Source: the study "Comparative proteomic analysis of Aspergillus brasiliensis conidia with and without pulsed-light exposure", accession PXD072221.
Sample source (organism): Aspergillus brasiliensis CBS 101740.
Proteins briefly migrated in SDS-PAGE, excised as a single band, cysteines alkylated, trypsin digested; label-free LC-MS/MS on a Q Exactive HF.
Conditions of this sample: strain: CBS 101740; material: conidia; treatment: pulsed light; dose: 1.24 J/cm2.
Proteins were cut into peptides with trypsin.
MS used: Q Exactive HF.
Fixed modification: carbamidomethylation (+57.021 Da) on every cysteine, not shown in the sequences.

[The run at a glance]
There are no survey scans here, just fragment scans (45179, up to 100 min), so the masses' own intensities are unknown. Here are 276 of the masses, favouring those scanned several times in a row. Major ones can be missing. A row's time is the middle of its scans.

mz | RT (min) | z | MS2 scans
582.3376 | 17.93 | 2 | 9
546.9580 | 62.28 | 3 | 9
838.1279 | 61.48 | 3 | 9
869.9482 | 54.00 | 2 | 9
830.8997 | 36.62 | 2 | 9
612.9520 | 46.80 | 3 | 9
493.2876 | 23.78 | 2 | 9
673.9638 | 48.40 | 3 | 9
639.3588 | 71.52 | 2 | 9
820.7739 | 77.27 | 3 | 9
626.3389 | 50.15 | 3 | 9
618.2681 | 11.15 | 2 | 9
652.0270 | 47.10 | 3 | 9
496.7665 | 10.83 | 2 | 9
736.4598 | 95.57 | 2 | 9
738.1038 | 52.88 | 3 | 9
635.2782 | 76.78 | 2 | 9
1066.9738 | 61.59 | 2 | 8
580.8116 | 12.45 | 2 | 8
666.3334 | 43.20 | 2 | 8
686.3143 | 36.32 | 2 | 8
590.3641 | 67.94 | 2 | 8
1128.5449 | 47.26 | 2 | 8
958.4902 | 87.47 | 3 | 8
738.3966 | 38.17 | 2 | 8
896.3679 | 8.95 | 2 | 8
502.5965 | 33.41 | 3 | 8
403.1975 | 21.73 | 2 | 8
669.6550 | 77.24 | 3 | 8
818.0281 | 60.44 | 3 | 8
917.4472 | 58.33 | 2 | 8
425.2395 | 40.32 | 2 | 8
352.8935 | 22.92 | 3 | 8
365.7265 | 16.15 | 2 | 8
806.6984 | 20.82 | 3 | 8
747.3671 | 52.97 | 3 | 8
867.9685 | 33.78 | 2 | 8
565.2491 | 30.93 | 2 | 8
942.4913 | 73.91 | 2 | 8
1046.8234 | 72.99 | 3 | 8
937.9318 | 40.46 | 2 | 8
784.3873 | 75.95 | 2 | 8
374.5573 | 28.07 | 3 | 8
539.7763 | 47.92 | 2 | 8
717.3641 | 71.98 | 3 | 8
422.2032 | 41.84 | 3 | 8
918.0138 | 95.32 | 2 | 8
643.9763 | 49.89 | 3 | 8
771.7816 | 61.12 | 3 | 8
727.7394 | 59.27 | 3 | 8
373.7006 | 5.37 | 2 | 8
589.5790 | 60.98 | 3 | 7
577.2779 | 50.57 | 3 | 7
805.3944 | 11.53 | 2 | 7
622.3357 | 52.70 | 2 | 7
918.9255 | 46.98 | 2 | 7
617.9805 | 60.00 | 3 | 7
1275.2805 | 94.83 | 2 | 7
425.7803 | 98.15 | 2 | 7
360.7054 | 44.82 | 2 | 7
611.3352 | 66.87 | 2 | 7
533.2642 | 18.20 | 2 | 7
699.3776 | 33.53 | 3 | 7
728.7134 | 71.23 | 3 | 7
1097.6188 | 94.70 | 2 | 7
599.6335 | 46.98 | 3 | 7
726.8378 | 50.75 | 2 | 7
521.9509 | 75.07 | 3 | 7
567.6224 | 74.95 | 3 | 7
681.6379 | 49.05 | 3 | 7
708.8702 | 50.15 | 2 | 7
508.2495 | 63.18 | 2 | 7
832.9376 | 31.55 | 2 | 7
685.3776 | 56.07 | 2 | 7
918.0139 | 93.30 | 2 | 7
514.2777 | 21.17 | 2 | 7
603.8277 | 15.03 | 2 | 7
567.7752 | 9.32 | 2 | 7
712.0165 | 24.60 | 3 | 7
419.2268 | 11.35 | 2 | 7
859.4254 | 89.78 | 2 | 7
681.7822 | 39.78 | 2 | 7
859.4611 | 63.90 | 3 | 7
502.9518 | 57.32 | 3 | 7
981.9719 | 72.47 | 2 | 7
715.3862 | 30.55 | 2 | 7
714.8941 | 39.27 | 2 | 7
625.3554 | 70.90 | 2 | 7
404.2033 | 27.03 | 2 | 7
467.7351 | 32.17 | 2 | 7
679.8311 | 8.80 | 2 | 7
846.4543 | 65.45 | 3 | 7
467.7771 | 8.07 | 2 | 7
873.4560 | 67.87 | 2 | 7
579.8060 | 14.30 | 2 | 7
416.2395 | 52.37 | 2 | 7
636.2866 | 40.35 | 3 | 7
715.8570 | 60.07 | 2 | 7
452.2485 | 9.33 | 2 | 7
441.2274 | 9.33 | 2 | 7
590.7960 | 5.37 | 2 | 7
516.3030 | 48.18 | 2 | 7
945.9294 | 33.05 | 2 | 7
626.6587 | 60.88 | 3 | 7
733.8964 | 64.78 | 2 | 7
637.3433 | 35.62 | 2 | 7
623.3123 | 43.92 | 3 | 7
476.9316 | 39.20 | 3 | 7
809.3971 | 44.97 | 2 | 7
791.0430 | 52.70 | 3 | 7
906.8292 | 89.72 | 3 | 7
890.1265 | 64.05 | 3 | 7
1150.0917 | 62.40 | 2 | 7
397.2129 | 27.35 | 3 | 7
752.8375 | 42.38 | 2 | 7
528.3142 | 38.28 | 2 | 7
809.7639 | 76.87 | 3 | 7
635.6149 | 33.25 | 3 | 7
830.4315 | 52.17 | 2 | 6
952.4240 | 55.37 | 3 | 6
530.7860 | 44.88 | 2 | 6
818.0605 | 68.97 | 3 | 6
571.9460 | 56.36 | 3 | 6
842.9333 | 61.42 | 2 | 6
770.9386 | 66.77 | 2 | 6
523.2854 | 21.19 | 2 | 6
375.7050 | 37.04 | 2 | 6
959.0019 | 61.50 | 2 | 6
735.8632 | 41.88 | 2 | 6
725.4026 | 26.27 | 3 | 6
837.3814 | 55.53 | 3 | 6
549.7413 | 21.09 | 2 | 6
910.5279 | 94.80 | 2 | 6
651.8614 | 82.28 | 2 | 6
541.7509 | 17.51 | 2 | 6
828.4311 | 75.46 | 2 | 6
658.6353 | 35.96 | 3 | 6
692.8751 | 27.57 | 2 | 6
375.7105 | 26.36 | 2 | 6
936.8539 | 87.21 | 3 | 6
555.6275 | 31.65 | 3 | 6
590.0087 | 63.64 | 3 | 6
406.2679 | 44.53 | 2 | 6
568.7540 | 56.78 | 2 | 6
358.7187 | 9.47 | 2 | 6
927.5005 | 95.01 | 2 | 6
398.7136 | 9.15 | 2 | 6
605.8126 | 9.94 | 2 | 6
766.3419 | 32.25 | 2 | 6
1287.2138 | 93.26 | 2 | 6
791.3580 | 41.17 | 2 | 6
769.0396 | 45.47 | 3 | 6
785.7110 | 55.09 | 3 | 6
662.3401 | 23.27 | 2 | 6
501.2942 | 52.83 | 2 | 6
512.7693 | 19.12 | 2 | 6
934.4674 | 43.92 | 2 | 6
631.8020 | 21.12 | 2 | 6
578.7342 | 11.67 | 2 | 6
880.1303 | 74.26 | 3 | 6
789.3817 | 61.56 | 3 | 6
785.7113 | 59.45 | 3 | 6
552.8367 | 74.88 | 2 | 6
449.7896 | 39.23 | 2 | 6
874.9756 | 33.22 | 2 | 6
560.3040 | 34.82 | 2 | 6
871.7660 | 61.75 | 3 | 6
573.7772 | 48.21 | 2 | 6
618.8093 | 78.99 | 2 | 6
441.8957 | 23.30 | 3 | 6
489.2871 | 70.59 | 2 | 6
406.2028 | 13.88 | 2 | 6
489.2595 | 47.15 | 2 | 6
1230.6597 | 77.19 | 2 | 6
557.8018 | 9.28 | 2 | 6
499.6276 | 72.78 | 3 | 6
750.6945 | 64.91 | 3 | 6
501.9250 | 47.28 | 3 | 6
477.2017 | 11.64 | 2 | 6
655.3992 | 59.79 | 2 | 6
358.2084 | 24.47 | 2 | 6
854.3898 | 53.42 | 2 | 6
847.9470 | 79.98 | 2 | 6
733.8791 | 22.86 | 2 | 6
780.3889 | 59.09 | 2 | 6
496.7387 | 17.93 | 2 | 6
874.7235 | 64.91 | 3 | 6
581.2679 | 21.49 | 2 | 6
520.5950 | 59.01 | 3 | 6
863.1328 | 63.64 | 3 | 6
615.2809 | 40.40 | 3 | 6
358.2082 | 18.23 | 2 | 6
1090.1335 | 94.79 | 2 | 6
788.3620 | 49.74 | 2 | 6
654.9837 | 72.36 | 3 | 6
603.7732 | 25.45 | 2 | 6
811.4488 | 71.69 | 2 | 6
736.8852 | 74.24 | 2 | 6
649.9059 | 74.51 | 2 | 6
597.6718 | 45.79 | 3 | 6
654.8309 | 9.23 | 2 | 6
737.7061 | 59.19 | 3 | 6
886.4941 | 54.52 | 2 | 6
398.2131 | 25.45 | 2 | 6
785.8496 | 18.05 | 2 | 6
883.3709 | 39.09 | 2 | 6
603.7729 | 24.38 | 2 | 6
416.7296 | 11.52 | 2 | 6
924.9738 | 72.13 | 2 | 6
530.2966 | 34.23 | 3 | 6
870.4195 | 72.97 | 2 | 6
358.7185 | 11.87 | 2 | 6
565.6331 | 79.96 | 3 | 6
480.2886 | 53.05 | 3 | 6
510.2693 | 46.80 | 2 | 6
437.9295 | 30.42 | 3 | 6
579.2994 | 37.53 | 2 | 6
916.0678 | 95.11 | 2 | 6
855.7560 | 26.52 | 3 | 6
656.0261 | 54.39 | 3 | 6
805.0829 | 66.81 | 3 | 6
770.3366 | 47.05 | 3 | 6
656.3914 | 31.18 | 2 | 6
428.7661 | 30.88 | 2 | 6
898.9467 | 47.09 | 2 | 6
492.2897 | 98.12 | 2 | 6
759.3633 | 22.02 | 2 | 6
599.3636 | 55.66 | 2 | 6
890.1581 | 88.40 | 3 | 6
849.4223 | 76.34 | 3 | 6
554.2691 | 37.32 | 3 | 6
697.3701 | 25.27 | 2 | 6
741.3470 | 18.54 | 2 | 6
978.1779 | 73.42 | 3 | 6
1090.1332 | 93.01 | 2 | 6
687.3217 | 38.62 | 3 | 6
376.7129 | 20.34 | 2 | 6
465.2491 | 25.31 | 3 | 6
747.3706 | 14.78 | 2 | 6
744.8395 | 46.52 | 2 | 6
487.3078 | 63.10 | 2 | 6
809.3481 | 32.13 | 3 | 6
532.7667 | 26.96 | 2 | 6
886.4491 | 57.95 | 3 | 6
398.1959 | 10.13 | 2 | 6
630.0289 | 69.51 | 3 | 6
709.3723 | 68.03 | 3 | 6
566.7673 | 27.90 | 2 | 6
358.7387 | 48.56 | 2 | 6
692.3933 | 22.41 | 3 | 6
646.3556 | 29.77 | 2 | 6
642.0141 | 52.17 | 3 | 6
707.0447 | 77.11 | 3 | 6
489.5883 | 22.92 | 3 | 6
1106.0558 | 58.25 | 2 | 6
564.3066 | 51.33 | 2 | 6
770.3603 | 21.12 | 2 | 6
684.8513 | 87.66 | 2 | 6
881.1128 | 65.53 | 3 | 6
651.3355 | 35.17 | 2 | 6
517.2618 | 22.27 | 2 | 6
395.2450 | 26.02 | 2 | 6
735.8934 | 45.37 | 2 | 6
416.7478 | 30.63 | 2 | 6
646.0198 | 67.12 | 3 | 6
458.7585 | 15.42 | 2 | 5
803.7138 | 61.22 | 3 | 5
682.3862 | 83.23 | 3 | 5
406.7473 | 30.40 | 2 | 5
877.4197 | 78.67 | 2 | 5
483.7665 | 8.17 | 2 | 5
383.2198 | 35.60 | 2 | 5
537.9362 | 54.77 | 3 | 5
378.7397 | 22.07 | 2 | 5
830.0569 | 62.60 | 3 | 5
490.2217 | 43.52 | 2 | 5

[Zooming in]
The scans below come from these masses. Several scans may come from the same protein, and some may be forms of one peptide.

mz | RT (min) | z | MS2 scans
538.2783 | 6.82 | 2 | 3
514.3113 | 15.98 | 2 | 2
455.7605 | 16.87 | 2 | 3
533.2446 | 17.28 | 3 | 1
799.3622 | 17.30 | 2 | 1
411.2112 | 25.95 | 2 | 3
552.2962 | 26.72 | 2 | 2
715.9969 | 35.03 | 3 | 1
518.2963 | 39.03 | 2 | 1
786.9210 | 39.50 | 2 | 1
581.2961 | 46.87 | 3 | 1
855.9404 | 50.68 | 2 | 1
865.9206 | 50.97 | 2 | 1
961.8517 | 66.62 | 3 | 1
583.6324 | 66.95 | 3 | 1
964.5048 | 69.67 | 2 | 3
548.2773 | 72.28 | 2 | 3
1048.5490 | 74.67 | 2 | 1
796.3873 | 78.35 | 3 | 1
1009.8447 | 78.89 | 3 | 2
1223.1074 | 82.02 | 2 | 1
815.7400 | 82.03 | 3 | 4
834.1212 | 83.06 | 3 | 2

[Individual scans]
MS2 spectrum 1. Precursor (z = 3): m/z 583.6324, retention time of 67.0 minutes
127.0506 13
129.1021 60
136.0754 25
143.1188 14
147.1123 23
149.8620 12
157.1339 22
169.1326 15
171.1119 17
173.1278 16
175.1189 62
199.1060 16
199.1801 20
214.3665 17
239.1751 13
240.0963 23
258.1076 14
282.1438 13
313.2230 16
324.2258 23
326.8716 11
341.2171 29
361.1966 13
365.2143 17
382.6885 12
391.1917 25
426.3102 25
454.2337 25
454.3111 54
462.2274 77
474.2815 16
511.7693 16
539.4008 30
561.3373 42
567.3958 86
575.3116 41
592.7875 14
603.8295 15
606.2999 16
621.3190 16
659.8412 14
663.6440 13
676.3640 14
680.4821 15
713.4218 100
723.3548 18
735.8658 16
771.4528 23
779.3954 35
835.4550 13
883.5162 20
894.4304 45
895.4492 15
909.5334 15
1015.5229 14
Top hit: GDIEQALKDGFLATDR - 99%
Source protein: Protein phosphatase 2C homolog 2 (ASPBRDRAFT_29204, A0A1L9UQQ7)
Annotation: 462.2274 -> y4, 175.1189 -> y1, 894.4304 -> y8, 575.3116 -> y5, 779.3954 -> y7, 391.1917 -> y3, 313.2230 -> internal ALK, 511.7693 -> y9++, 603.8295 -> y11++
Likely co-fragmented peptide: RIAIIIGDGYDPVAFK, charge 3, m/z 583.33; its peaks: 147.1123 -> y1, 365.2143 -> y3, 454.3111 -> b4, 561.3373 -> y5, 567.3958 -> b5, 676.3640 -> y6, 680.4821 -> b6

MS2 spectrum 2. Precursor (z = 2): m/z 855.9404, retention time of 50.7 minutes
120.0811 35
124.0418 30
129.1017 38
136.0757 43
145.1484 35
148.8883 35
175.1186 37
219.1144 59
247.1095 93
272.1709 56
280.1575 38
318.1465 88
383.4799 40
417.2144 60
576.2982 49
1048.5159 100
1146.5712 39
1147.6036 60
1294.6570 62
Top hit: M(ox)VAVFVGGTSGIGEATAK - 90%
Source protein: Short-chain dehydrogenases/reductase (ASPBRDRAFT_197581, A0A1L9UDW8)
Annotation: 1048.5159 -> y12, 247.1095 -> b2, 318.1465 -> b3, 1294.6570 -> y14, 417.2144 -> b4, 219.1144 -> a2, 576.2982 -> y6, 129.1017 -> y1-H2O, 120.0811 -> Imm-F

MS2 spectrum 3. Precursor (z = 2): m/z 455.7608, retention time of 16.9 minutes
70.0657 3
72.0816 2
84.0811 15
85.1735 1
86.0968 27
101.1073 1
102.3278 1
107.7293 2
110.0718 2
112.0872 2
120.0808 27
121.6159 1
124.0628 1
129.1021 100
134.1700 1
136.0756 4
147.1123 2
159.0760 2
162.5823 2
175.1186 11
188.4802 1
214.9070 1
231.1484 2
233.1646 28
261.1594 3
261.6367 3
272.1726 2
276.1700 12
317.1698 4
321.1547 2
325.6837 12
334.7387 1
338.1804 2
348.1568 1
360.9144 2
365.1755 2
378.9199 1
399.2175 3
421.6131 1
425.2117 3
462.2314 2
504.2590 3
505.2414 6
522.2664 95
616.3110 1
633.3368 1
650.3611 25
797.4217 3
Top hit: LFKPSYR - 99%
Source protein: Nucleoside phosphorylase domain-containing protein (ASPBRDRAFT_656341, A0A1L9V2I8)
Annotation: 522.2664 -> y4, 233.1646 -> a2, 86.0968 -> Imm-L/I, 120.0808 -> Imm-F, 650.3611 -> y5, 84.0811 -> Imm-K-NH3, 325.6837 -> y5++, 276.1700 -> internal FK, 175.1186 -> y1, 505.2414 -> y4-NH3, 317.1698 -> y5-NH3++, 136.0756 -> Imm-Y, 797.4217 -> y6, 261.1594 -> b2, 261.6367 -> y4++, 399.2175 -> y6++, 425.2117 -> y3, 70.0657 -> Imm-P, 504.2590 -> y4-H2O, 321.1547 -> y2-NH3, 338.1804 -> y2, 112.0872 -> Imm-R-NH3, 633.3368 -> y5-NH3, 101.1073 -> Imm-K, 348.1568 -> internal PSY

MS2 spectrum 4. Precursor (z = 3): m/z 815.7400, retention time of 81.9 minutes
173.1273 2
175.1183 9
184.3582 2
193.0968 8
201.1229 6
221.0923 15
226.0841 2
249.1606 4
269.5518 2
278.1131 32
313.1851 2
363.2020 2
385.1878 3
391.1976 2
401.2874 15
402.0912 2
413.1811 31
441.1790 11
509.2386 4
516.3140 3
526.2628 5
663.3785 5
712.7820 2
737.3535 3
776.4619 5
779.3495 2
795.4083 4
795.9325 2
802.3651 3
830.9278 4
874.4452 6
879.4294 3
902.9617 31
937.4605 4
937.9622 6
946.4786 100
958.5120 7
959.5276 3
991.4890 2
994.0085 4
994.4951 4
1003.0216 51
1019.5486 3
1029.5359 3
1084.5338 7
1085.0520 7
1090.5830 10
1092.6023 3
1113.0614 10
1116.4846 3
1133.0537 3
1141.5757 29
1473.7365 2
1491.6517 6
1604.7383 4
Top hit: YGGYISGSAVREDANEIFDLLR - 99%
Source protein: Nucleoside phosphorylase domain-containing protein (ASPBRDRAFT_656341, A0A1L9V2I8)
Annotation: 946.4786 -> y17++, 1003.0216 -> y18++, 278.1131 -> b3, 413.1811 -> a4, 902.9617 -> y16++, 1141.5757 -> y21++, 401.2874 -> y3, 221.0923 -> b2, 441.1790 -> b4, 1113.0614 -> y20++, 1090.5830 -> y9, 175.1183 -> y1, 193.0968 -> a2, 1084.5338 -> y19++, 874.4452 -> y15++, 201.1229 -> internal IS, 937.9622 -> y17-NH3++, 663.3785 -> y5, 776.4619 -> y6, 994.4951 -> y18-NH3++, 994.0085 -> y18-H2O++, 937.4605 -> y17-H2O++, 830.9278 -> y14++, 795.4083 -> y13++, 516.3140 -> y4, 1019.5486 -> y8, 1133.0537 -> y21-NH3++, 391.1976 -> internal GGYI, 1473.7365 -> y12-NH3, 173.1273 -> internal IS-CO

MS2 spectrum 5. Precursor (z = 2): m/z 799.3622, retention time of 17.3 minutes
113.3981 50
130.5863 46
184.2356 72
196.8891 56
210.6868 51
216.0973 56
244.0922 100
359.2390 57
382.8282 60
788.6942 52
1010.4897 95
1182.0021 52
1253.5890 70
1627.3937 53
Top hit: NETNEGLDDNHALR - 90%
Source protein: Short-chain dehydrogenases/reductase (ASPBRDRAFT_197581, A0A1L9UDW8)
Annotation: 244.0922 -> b2, 1010.4897 -> y9, 1253.5890 -> y11, 359.2390 -> y3, 216.0973 -> a2

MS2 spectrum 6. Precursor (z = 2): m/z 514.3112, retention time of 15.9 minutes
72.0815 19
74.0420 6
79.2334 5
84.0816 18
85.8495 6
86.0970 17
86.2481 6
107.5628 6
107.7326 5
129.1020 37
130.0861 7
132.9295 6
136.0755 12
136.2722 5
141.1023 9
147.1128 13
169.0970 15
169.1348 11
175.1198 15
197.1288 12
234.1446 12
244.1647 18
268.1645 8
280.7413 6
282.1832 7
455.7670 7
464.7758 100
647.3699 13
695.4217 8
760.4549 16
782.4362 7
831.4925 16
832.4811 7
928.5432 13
Top hit: VPAIKDAVSK - 99%
Source protein: Uncharacterized protein (ASPBRDRAFT_671211, A0A1L9UPN0)
Annotation: 464.7758 -> y9++, 129.1020 -> y1-H2O, 72.0815 -> Imm-V, 84.0816 -> Imm-K-NH3, 86.0970 -> Imm-L/I, 760.4549 -> y7, 831.4925 -> y8, 169.0970 -> internal PA, 147.1128 -> y1, 928.5432 -> y9, 647.3699 -> y6, 234.1446 -> y2, 197.1288 -> b2, 169.1348 -> a2, 141.1023 -> internal PA-CO, 268.1645 -> b3, 282.1832 -> internal PAI, 130.0861 -> y1-NH3, 455.7670 -> y9-H2O++

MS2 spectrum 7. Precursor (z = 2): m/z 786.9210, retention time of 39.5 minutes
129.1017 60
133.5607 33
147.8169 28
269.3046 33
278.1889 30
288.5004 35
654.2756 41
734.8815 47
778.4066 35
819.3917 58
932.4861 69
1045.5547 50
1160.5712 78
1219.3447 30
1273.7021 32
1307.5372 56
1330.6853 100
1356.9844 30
Top hit: NKGIDIITNEVSNR - 90%
Source protein: Uncharacterized protein (ASPBRDRAFT_671211, A0A1L9UPN0)
Annotation: 1330.6853 -> y12, 1160.5712 -> y10, 932.4861 -> y8, 819.3917 -> y7, 1045.5547 -> y9, 778.4066 -> parent-NH3++

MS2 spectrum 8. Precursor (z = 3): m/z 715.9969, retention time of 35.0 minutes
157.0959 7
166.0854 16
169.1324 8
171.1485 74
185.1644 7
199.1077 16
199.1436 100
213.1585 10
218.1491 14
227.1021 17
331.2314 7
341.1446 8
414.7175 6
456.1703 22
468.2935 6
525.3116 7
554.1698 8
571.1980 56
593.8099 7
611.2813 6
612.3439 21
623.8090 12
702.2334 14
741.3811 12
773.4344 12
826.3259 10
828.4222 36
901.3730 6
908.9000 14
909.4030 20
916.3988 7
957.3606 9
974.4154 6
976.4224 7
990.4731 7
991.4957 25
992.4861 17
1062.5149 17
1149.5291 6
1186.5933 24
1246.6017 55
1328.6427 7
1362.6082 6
Top hit: VVMPENDDPSAYSESGHIAK - 99%
Source protein: Nucleoside phosphorylase domain-containing protein (ASPBRDRAFT_656341, A0A1L9V2I8)
Annotation: 199.1436 -> b2, 171.1485 -> a2, 571.1980 -> internal PENDD, 1246.6017 -> y12, 828.4222 -> y8, 991.4957 -> y9, 456.1703 -> internal PEND, 612.3439 -> y6, 909.4030 -> y17++ isotope, 1062.5149 -> y10, 227.1021 -> internal PE, 199.1077 -> internal PE-CO, 218.1491 -> y2, 908.9000 -> y17++, 741.3811 -> y7, 623.8090 -> y12++, 341.1446 -> internal PEN, 331.2314 -> y3, 525.3116 -> y5, 468.2935 -> y4, 974.4154 -> y18++, 414.7175 -> y8++

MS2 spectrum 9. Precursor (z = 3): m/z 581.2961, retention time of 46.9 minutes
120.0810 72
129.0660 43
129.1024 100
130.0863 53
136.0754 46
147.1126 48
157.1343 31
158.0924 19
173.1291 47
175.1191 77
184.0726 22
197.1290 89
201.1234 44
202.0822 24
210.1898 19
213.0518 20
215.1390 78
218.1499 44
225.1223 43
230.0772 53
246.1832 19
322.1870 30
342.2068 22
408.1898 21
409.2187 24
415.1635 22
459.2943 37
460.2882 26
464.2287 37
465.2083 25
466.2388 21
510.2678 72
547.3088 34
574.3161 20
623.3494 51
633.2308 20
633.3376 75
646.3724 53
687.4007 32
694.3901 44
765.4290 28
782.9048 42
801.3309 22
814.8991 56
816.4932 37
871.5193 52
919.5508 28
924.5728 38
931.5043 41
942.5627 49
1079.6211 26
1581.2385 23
Top hit: ISM(ox)EDAHAAILDLQAK - 99%
Source protein: Protein phosphatase 2C homolog 2 (ASPBRDRAFT_29204, A0A1L9UQQ7)
Annotation: 129.1024 -> y1-H2O, 633.3376 -> y12++, 814.8991 -> y15++, 130.0863 -> y1-NH3, 871.5193 -> y8, 942.5627 -> y9, 147.1126 -> y1, 173.1291 -> a2, 218.1499 -> y2, 201.1234 -> b2, 782.9048 -> y15-CH4SO++, 459.2943 -> y4, 687.4007 -> y6, 1079.6211 -> y10, 574.3161 -> y5

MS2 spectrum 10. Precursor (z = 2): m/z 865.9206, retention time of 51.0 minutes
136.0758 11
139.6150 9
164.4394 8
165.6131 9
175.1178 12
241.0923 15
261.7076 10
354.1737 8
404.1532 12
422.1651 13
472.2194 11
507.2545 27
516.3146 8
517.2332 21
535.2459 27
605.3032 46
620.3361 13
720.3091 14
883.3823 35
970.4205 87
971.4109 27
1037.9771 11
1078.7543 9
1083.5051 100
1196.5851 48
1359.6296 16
Top hit: IGGGSYILSYDGSNATR - 90%
Source protein: Short-chain dehydrogenases/reductase (ASPBRDRAFT_197581, A0A1L9UDW8)
Annotation: 1083.5051 -> y10, 970.4205 -> y9, 1196.5851 -> y11, 605.3032 -> y6, 883.3823 -> y8, 507.2545 -> a6, 535.2459 -> b6, 517.2332 -> b6-H2O, 1359.6296 -> y12, 720.3091 -> y7, 175.1178 -> y1, 136.0758 -> Imm-Y, 354.1737 -> b5-H2O

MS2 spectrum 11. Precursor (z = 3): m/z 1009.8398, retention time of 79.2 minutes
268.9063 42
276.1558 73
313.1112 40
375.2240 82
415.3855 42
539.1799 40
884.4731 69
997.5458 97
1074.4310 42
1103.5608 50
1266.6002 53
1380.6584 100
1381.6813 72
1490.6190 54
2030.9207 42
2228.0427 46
Top hit: EGIKLEDVIFGDM(ox)AINYEEGKWVVEK - 60% / other - 40%
Source protein: Nucleoside phosphorylase domain-containing protein (ASPBRDRAFT_656341, A0A1L9V2I8), if the peptide is right
Annotation: 1380.6584 -> y11, 997.5458 -> b9, 375.2240 -> y3, 276.1558 -> y2, 884.4731 -> b8, 1266.6002 -> y10, 1103.5608 -> y9, 2030.9207 -> y17

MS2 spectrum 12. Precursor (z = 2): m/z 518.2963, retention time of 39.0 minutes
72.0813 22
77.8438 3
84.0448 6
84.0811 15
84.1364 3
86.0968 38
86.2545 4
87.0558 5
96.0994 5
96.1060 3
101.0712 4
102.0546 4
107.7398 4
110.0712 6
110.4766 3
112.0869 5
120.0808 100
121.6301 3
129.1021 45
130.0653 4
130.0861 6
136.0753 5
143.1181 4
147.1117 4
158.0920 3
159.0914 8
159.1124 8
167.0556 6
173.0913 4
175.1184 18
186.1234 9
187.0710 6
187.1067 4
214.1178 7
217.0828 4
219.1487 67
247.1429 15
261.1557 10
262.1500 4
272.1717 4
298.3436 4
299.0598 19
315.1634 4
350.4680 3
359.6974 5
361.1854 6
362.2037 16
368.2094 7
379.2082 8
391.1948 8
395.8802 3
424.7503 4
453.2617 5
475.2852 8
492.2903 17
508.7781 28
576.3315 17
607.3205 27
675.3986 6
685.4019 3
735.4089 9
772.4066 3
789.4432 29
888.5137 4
Top hit: FVNVTLTGGK - 99%
Source protein: 40S ribosomal protein S30 (ASPBRDRAFT_190870, A0A1L9V0T8)
Annotation: 120.0808 -> Imm-F, 219.1487 -> a2, 129.1021 -> y1-H2O, 86.0968 -> Imm-L/I, 789.4432 -> y8, 72.0813 -> Imm-V, 576.3315 -> y6, 362.2037 -> y4, 84.0811 -> Imm-K-NH3, 247.1429 -> b2, 261.1557 -> y3, 186.1234 -> y2-H2O, 475.2852 -> y5, 214.1178 -> internal VN, 361.1854 -> b3, 675.3986 -> y7, 130.0861 -> y1-NH3, 87.0558 -> Imm-N, 147.1117 -> y1, 888.5137 -> y9, 187.1067 -> y2-NH3, 315.1634 -> internal NVT, 772.4066 -> y8-NH3

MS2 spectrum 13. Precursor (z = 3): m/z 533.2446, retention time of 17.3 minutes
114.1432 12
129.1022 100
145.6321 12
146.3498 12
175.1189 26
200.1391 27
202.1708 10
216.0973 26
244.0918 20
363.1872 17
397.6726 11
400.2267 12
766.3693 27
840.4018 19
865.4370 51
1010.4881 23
Top hit: NETNEGLDDNHALR - 90%
Source protein: Short-chain dehydrogenases/reductase (ASPBRDRAFT_197581, A0A1L9UDW8)
Annotation: 175.1189 -> y1, 216.0973 -> a2, 1010.4881 -> y9, 244.0918 -> b2, 840.4018 -> y7, 363.1872 -> y6++

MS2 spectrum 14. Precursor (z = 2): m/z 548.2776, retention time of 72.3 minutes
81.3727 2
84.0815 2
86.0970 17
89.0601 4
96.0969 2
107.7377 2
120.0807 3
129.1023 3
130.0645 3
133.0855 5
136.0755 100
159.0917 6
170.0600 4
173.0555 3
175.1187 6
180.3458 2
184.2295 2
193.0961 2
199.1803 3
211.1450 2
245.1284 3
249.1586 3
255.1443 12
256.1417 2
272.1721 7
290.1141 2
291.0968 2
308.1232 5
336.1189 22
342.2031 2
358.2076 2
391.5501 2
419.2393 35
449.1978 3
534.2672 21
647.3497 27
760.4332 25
Top hit: DGYLIDFPR - 99%
Source protein: Nucleoside phosphorylase domain-containing protein (ASPBRDRAFT_656341, A0A1L9V2I8)
Annotation: 136.0755 -> Imm-Y, 419.2393 -> y3, 647.3497 -> y5, 760.4332 -> y6, 336.1189 -> b3, 534.2672 -> y4, 86.0970 -> Imm-L/I, 255.1443 -> y2-NH3, 272.1721 -> y2, 175.1187 -> y1, 308.1232 -> a3, 245.1284 -> internal FP, 120.0807 -> Imm-F, 449.1978 -> b4, 173.0555 -> b2, 342.2031 -> internal LID

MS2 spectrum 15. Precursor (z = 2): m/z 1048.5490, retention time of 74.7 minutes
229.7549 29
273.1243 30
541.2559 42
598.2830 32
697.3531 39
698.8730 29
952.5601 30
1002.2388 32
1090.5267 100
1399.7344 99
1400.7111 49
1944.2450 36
Top hit: DPSQLGVPLVPGVDTASASTGK - 60% / other - 40%
Source protein: Short-chain dehydrogenases/reductase (ASPBRDRAFT_197581, A0A1L9UDW8), if the peptide is right
Annotation: 1090.5267 -> y12, 1399.7344 -> y15, 541.2559 -> b5, 697.3531 -> b7, 598.2830 -> b6

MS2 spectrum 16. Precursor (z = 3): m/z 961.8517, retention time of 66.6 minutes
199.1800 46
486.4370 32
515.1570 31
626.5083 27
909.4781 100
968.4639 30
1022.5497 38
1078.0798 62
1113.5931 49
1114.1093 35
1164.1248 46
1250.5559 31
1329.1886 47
Top hit: LINDTTATALGYGITKLDLPGPEEKPR - 60% / other - 40%
Source protein: Uncharacterized protein (ASPBRDRAFT_671211, A0A1L9UPN0), if the peptide is right
Annotation: 909.4781 -> y8, 1078.0798 -> y20++, 1113.5931 -> b22++, 1329.1886 -> y25++, 1164.1248 -> y22++, 199.1800 -> a2, 1022.5497 -> y9

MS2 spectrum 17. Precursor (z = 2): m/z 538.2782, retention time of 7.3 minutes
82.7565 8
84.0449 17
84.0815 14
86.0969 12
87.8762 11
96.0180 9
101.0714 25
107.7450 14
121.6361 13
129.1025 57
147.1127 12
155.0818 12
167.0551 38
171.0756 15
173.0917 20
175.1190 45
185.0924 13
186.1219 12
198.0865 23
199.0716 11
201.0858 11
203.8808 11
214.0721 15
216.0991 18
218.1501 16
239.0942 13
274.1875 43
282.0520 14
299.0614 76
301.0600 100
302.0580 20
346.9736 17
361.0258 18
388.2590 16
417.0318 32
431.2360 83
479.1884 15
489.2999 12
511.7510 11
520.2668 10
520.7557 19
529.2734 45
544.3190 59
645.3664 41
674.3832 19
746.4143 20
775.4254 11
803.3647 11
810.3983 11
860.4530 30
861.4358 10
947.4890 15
Top hit: QSNTTLGAQR - 99%
Source protein: Short-chain dehydrogenases/reductase (ASPBRDRAFT_197581, A0A1L9UDW8)
Annotation: 431.2360 -> y4, 544.3190 -> y5, 175.1190 -> y1, 529.2734 -> parent-H2O++, 645.3664 -> y6, 860.4530 -> y8, 101.0714 -> a1, 198.0865 -> b2-H2O, 746.4143 -> y7, 216.0991 -> b2, 84.0449 -> Imm-Q-NH3, 947.4890 -> y9, 86.0969 -> Imm-L/I, 199.0716 -> b2-NH3

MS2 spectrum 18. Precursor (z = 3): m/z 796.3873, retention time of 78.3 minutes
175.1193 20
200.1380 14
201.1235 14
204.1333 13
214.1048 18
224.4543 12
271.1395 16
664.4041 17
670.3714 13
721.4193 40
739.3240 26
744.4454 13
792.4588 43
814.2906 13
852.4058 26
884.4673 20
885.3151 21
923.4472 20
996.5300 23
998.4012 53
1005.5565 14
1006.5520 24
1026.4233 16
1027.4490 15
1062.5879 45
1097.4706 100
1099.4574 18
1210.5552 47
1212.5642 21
Top hit: EGIKLEDVIFGDM(ox)AINYEEGK with an M+1 precursor - 90%
Source protein: Nucleoside phosphorylase domain-containing protein (ASPBRDRAFT_656341, A0A1L9V2I8)
Annotation: 739.3240 -> y6, 852.4058 -> y7, 884.4673 -> b8, 923.4472 -> y8, 670.3714 -> b6, 204.1333 -> y2

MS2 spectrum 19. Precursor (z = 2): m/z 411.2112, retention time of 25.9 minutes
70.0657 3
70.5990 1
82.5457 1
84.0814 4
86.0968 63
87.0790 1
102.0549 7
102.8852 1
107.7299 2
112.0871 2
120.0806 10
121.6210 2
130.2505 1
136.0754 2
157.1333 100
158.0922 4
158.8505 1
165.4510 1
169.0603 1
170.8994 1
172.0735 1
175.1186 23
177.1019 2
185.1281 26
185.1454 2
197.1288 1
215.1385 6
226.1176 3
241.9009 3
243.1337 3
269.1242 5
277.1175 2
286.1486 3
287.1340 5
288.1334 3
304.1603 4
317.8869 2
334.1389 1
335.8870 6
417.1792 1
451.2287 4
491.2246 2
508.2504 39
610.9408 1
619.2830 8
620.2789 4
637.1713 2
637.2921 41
Top hit: no reliable match

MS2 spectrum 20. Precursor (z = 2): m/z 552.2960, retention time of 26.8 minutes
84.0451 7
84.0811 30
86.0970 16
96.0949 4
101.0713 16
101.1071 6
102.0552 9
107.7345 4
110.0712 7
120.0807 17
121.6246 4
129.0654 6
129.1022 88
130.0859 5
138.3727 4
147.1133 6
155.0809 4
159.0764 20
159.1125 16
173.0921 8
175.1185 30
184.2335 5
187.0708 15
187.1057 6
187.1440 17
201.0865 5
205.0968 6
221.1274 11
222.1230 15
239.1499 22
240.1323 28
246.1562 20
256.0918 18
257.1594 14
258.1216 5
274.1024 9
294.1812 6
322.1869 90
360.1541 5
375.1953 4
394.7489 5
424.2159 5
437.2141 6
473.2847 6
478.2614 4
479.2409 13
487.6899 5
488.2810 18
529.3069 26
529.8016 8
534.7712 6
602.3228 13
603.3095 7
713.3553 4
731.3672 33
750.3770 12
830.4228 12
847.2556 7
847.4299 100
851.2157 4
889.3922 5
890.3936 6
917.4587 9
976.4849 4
Top hit: KQPFDLEAR - 99%
Source protein: Uncharacterized protein (ASPBRDRAFT_671211, A0A1L9UPN0)
Annotation: 847.4299 -> y7, 84.0811 -> Imm-K-NH3, 175.1185 -> y1, 240.1323 -> b2-NH3, 239.1499 -> b2-H2O, 246.1562 -> y2, 488.2810 -> y4, 120.0807 -> Imm-F, 86.0970 -> Imm-L/I, 101.0713 -> Imm-Q, 257.1594 -> b2, 479.2409 -> y8-H2O++, 750.3770 -> y6, 102.0552 -> Imm-E, 603.3095 -> y5, 84.0451 -> Imm-E-H2O, 101.1071 -> a1, 360.1541 -> internal PFD, 424.2159 -> y7++, 375.1953 -> y3

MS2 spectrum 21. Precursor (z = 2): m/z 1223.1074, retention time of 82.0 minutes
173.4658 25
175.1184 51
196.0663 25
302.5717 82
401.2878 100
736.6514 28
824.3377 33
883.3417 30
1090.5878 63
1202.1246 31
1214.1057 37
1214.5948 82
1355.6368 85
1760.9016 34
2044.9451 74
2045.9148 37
The same neutral mass as scan 4, in a different charge state and at about the same time. The peaks in common include scan 4's y1, y3 and y9.
Top hit: YGGYISGSAVREDANEIFDLLR - 60% / other - 40%
Source protein: Nucleoside phosphorylase domain-containing protein (ASPBRDRAFT_656341, A0A1L9V2I8), if the peptide is right
Annotation: 401.2878 -> y3, 1355.6368 -> b13, 1214.5948 -> parent-NH3++, 2044.9451 -> b19, 1090.5878 -> y9, 175.1184 -> y1, 1214.1057 -> parent-H2O++

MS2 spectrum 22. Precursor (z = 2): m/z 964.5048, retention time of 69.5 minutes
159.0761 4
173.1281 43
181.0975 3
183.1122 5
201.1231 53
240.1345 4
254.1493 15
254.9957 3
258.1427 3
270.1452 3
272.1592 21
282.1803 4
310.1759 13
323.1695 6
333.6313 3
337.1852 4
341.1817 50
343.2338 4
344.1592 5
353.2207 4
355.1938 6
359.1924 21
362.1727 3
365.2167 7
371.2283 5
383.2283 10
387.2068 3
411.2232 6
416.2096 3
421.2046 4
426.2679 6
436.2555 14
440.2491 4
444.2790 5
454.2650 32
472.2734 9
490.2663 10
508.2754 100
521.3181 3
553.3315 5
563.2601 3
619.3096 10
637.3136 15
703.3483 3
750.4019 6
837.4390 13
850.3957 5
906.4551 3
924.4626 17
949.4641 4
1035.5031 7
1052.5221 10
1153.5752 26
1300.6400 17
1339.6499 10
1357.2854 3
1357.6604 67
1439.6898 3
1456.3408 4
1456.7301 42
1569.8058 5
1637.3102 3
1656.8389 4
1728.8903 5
Top hit: VVCIVGFTQSSLEPTYK - 90%
Source protein: Nucleoside phosphorylase domain-containing protein (ASPBRDRAFT_656341, A0A1L9V2I8)
Annotation: 508.2754 -> y4, 1357.6604 -> y12, 201.1231 -> internal SL, 173.1281 -> internal SL-CO, 1456.7301 -> y13, 1153.5752 -> y10, 1300.6400 -> y11, 924.4626 -> y8, 637.3136 -> y5, 310.1759 -> y2, 837.4390 -> y7, 1339.6499 -> y12-H2O, 490.2663 -> y4-H2O, 1052.5221 -> y9, 619.3096 -> y5-H2O, 1035.5031 -> y9-NH3, 411.2232 -> y3, 750.4019 -> y6, 183.1122 -> internal SL-H2O, 1569.8058 -> y14, 344.1592 -> internal PTY-H2O, 906.4551 -> y8-H2O, 362.1727 -> internal PTY, 1439.6898 -> y13-NH3

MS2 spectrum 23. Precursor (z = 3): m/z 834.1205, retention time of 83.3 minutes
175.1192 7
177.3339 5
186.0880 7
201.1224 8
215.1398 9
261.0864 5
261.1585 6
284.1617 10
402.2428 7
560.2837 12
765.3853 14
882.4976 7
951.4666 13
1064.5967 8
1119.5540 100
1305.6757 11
Top hit: ELKLPVSDVTISVPAWFTDVQR - 90%
Source protein: Uncharacterized protein (ASPBRDRAFT_671211, A0A1L9UPN0)
Annotation: 1119.5540 -> y9, 765.3853 -> y6, 951.4666 -> y7, 560.2837 -> y9++, 1305.6757 -> y11, 284.1617 -> internal PVS, 215.1398 -> a2, 1064.5967 -> b10-H2O, 201.1224 -> internal VT, 882.4976 -> b8, 402.2428 -> y3, 175.1192 -> y1

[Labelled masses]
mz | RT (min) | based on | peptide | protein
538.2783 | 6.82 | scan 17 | QSNTTLGAQR | Short-chain dehydrogenases/reductase (A0A1L9UDW8)
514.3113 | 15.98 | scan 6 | VPAIKDAVSK | Uncharacterized protein (A0A1L9UPN0)
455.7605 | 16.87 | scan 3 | LFKPSYR | Nucleoside phosphorylase domain-containing protein (A0A1L9V2I8)
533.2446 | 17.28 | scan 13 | NETNEGLDDNHALR | Short-chain dehydrogenases/reductase (A0A1L9UDW8)
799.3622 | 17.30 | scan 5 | NETNEGLDDNHALR | Short-chain dehydrogenases/reductase (A0A1L9UDW8)
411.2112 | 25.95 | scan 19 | unlabelled | -
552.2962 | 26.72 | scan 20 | KQPFDLEAR | Uncharacterized protein (A0A1L9UPN0)
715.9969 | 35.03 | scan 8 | VVMPENDDPSAYSESGHIAK | Nucleoside phosphorylase domain-containing protein (A0A1L9V2I8)
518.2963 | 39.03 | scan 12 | FVNVTLTGGK | 40S ribosomal protein S30 (A0A1L9V0T8)
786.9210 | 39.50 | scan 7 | NKGIDIITNEVSNR | Uncharacterized protein (A0A1L9UPN0)
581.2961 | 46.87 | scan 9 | ISM(ox)EDAHAAILDLQAK | Protein phosphatase 2C homolog 2 (A0A1L9UQQ7)
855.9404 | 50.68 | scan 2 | M(ox)VAVFVGGTSGIGEATAK | Short-chain dehydrogenases/reductase (A0A1L9UDW8)
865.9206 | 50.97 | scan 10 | IGGGSYILSYDGSNATR | Short-chain dehydrogenases/reductase (A0A1L9UDW8)
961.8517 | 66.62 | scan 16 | LINDTTATALGYGITKLDLPGPEEKPR (uncertain) | Uncharacterized protein (A0A1L9UPN0), if the peptide is right
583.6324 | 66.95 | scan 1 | GDIEQALKDGFLATDR | Protein phosphatase 2C homolog 2 (A0A1L9UQQ7)
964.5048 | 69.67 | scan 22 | VVCIVGFTQSSLEPTYK | Nucleoside phosphorylase domain-containing protein (A0A1L9V2I8)
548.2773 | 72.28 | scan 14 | DGYLIDFPR | Nucleoside phosphorylase domain-containing protein (A0A1L9V2I8)
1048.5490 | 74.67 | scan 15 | DPSQLGVPLVPGVDTASASTGK (uncertain) | Short-chain dehydrogenases/reductase (A0A1L9UDW8), if the peptide is right
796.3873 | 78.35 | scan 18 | EGIKLEDVIFGDM(ox)AINYEEGK with an M+1 precursor | Nucleoside phosphorylase domain-containing protein (A0A1L9V2I8)
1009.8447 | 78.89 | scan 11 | EGIKLEDVIFGDM(ox)AINYEEGKWVVEK (uncertain) | Nucleoside phosphorylase domain-containing protein (A0A1L9V2I8), if the peptide is right
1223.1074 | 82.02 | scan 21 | YGGYISGSAVREDANEIFDLLR (uncertain) | Nucleoside phosphorylase domain-containing protein (A0A1L9V2I8), if the peptide is right
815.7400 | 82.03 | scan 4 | YGGYISGSAVREDANEIFDLLR | Nucleoside phosphorylase domain-containing protein (A0A1L9V2I8)
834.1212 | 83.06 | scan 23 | ELKLPVSDVTISVPAWFTDVQR | Uncharacterized protein (A0A1L9UPN0)

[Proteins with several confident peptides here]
- Scans 1 and 9: 2 peptides of Protein phosphatase 2C homolog 2 (ASPBRDRAFT_29204, A0A1L9UQQ7). These scans cover residues 6-21 and 71-86 of its 403 residues.
- Scans 2, 5, 10, 13 and 17: 4 peptides of Short-chain dehydrogenases/reductase (ASPBRDRAFT_197581, A0A1L9UDW8). These scans cover residues 9-18, 21-38, 117-130 and 287-303 of its 334 residues. Scan 15 may belong here too.
- Scans 3, 4, 8, 14, 18 and 22: 6 peptides of Nucleoside phosphorylase domain-containing protein (ASPBRDRAFT_656341, A0A1L9V2I8). These scans cover residues 115-135, 144-150, 157-195, 272-291 and 316-324 of its 379 residues. Scans 11 and 21 may belong here too.
- Scans 6, 7, 20 and 23: 4 peptides of Uncharacterized protein (ASPBRDRAFT_671211, A0A1L9UPN0). These scans cover residues 20-33, 131-152, 345-354 and 437-445 of its 712 residues. Scan 16 may belong here too.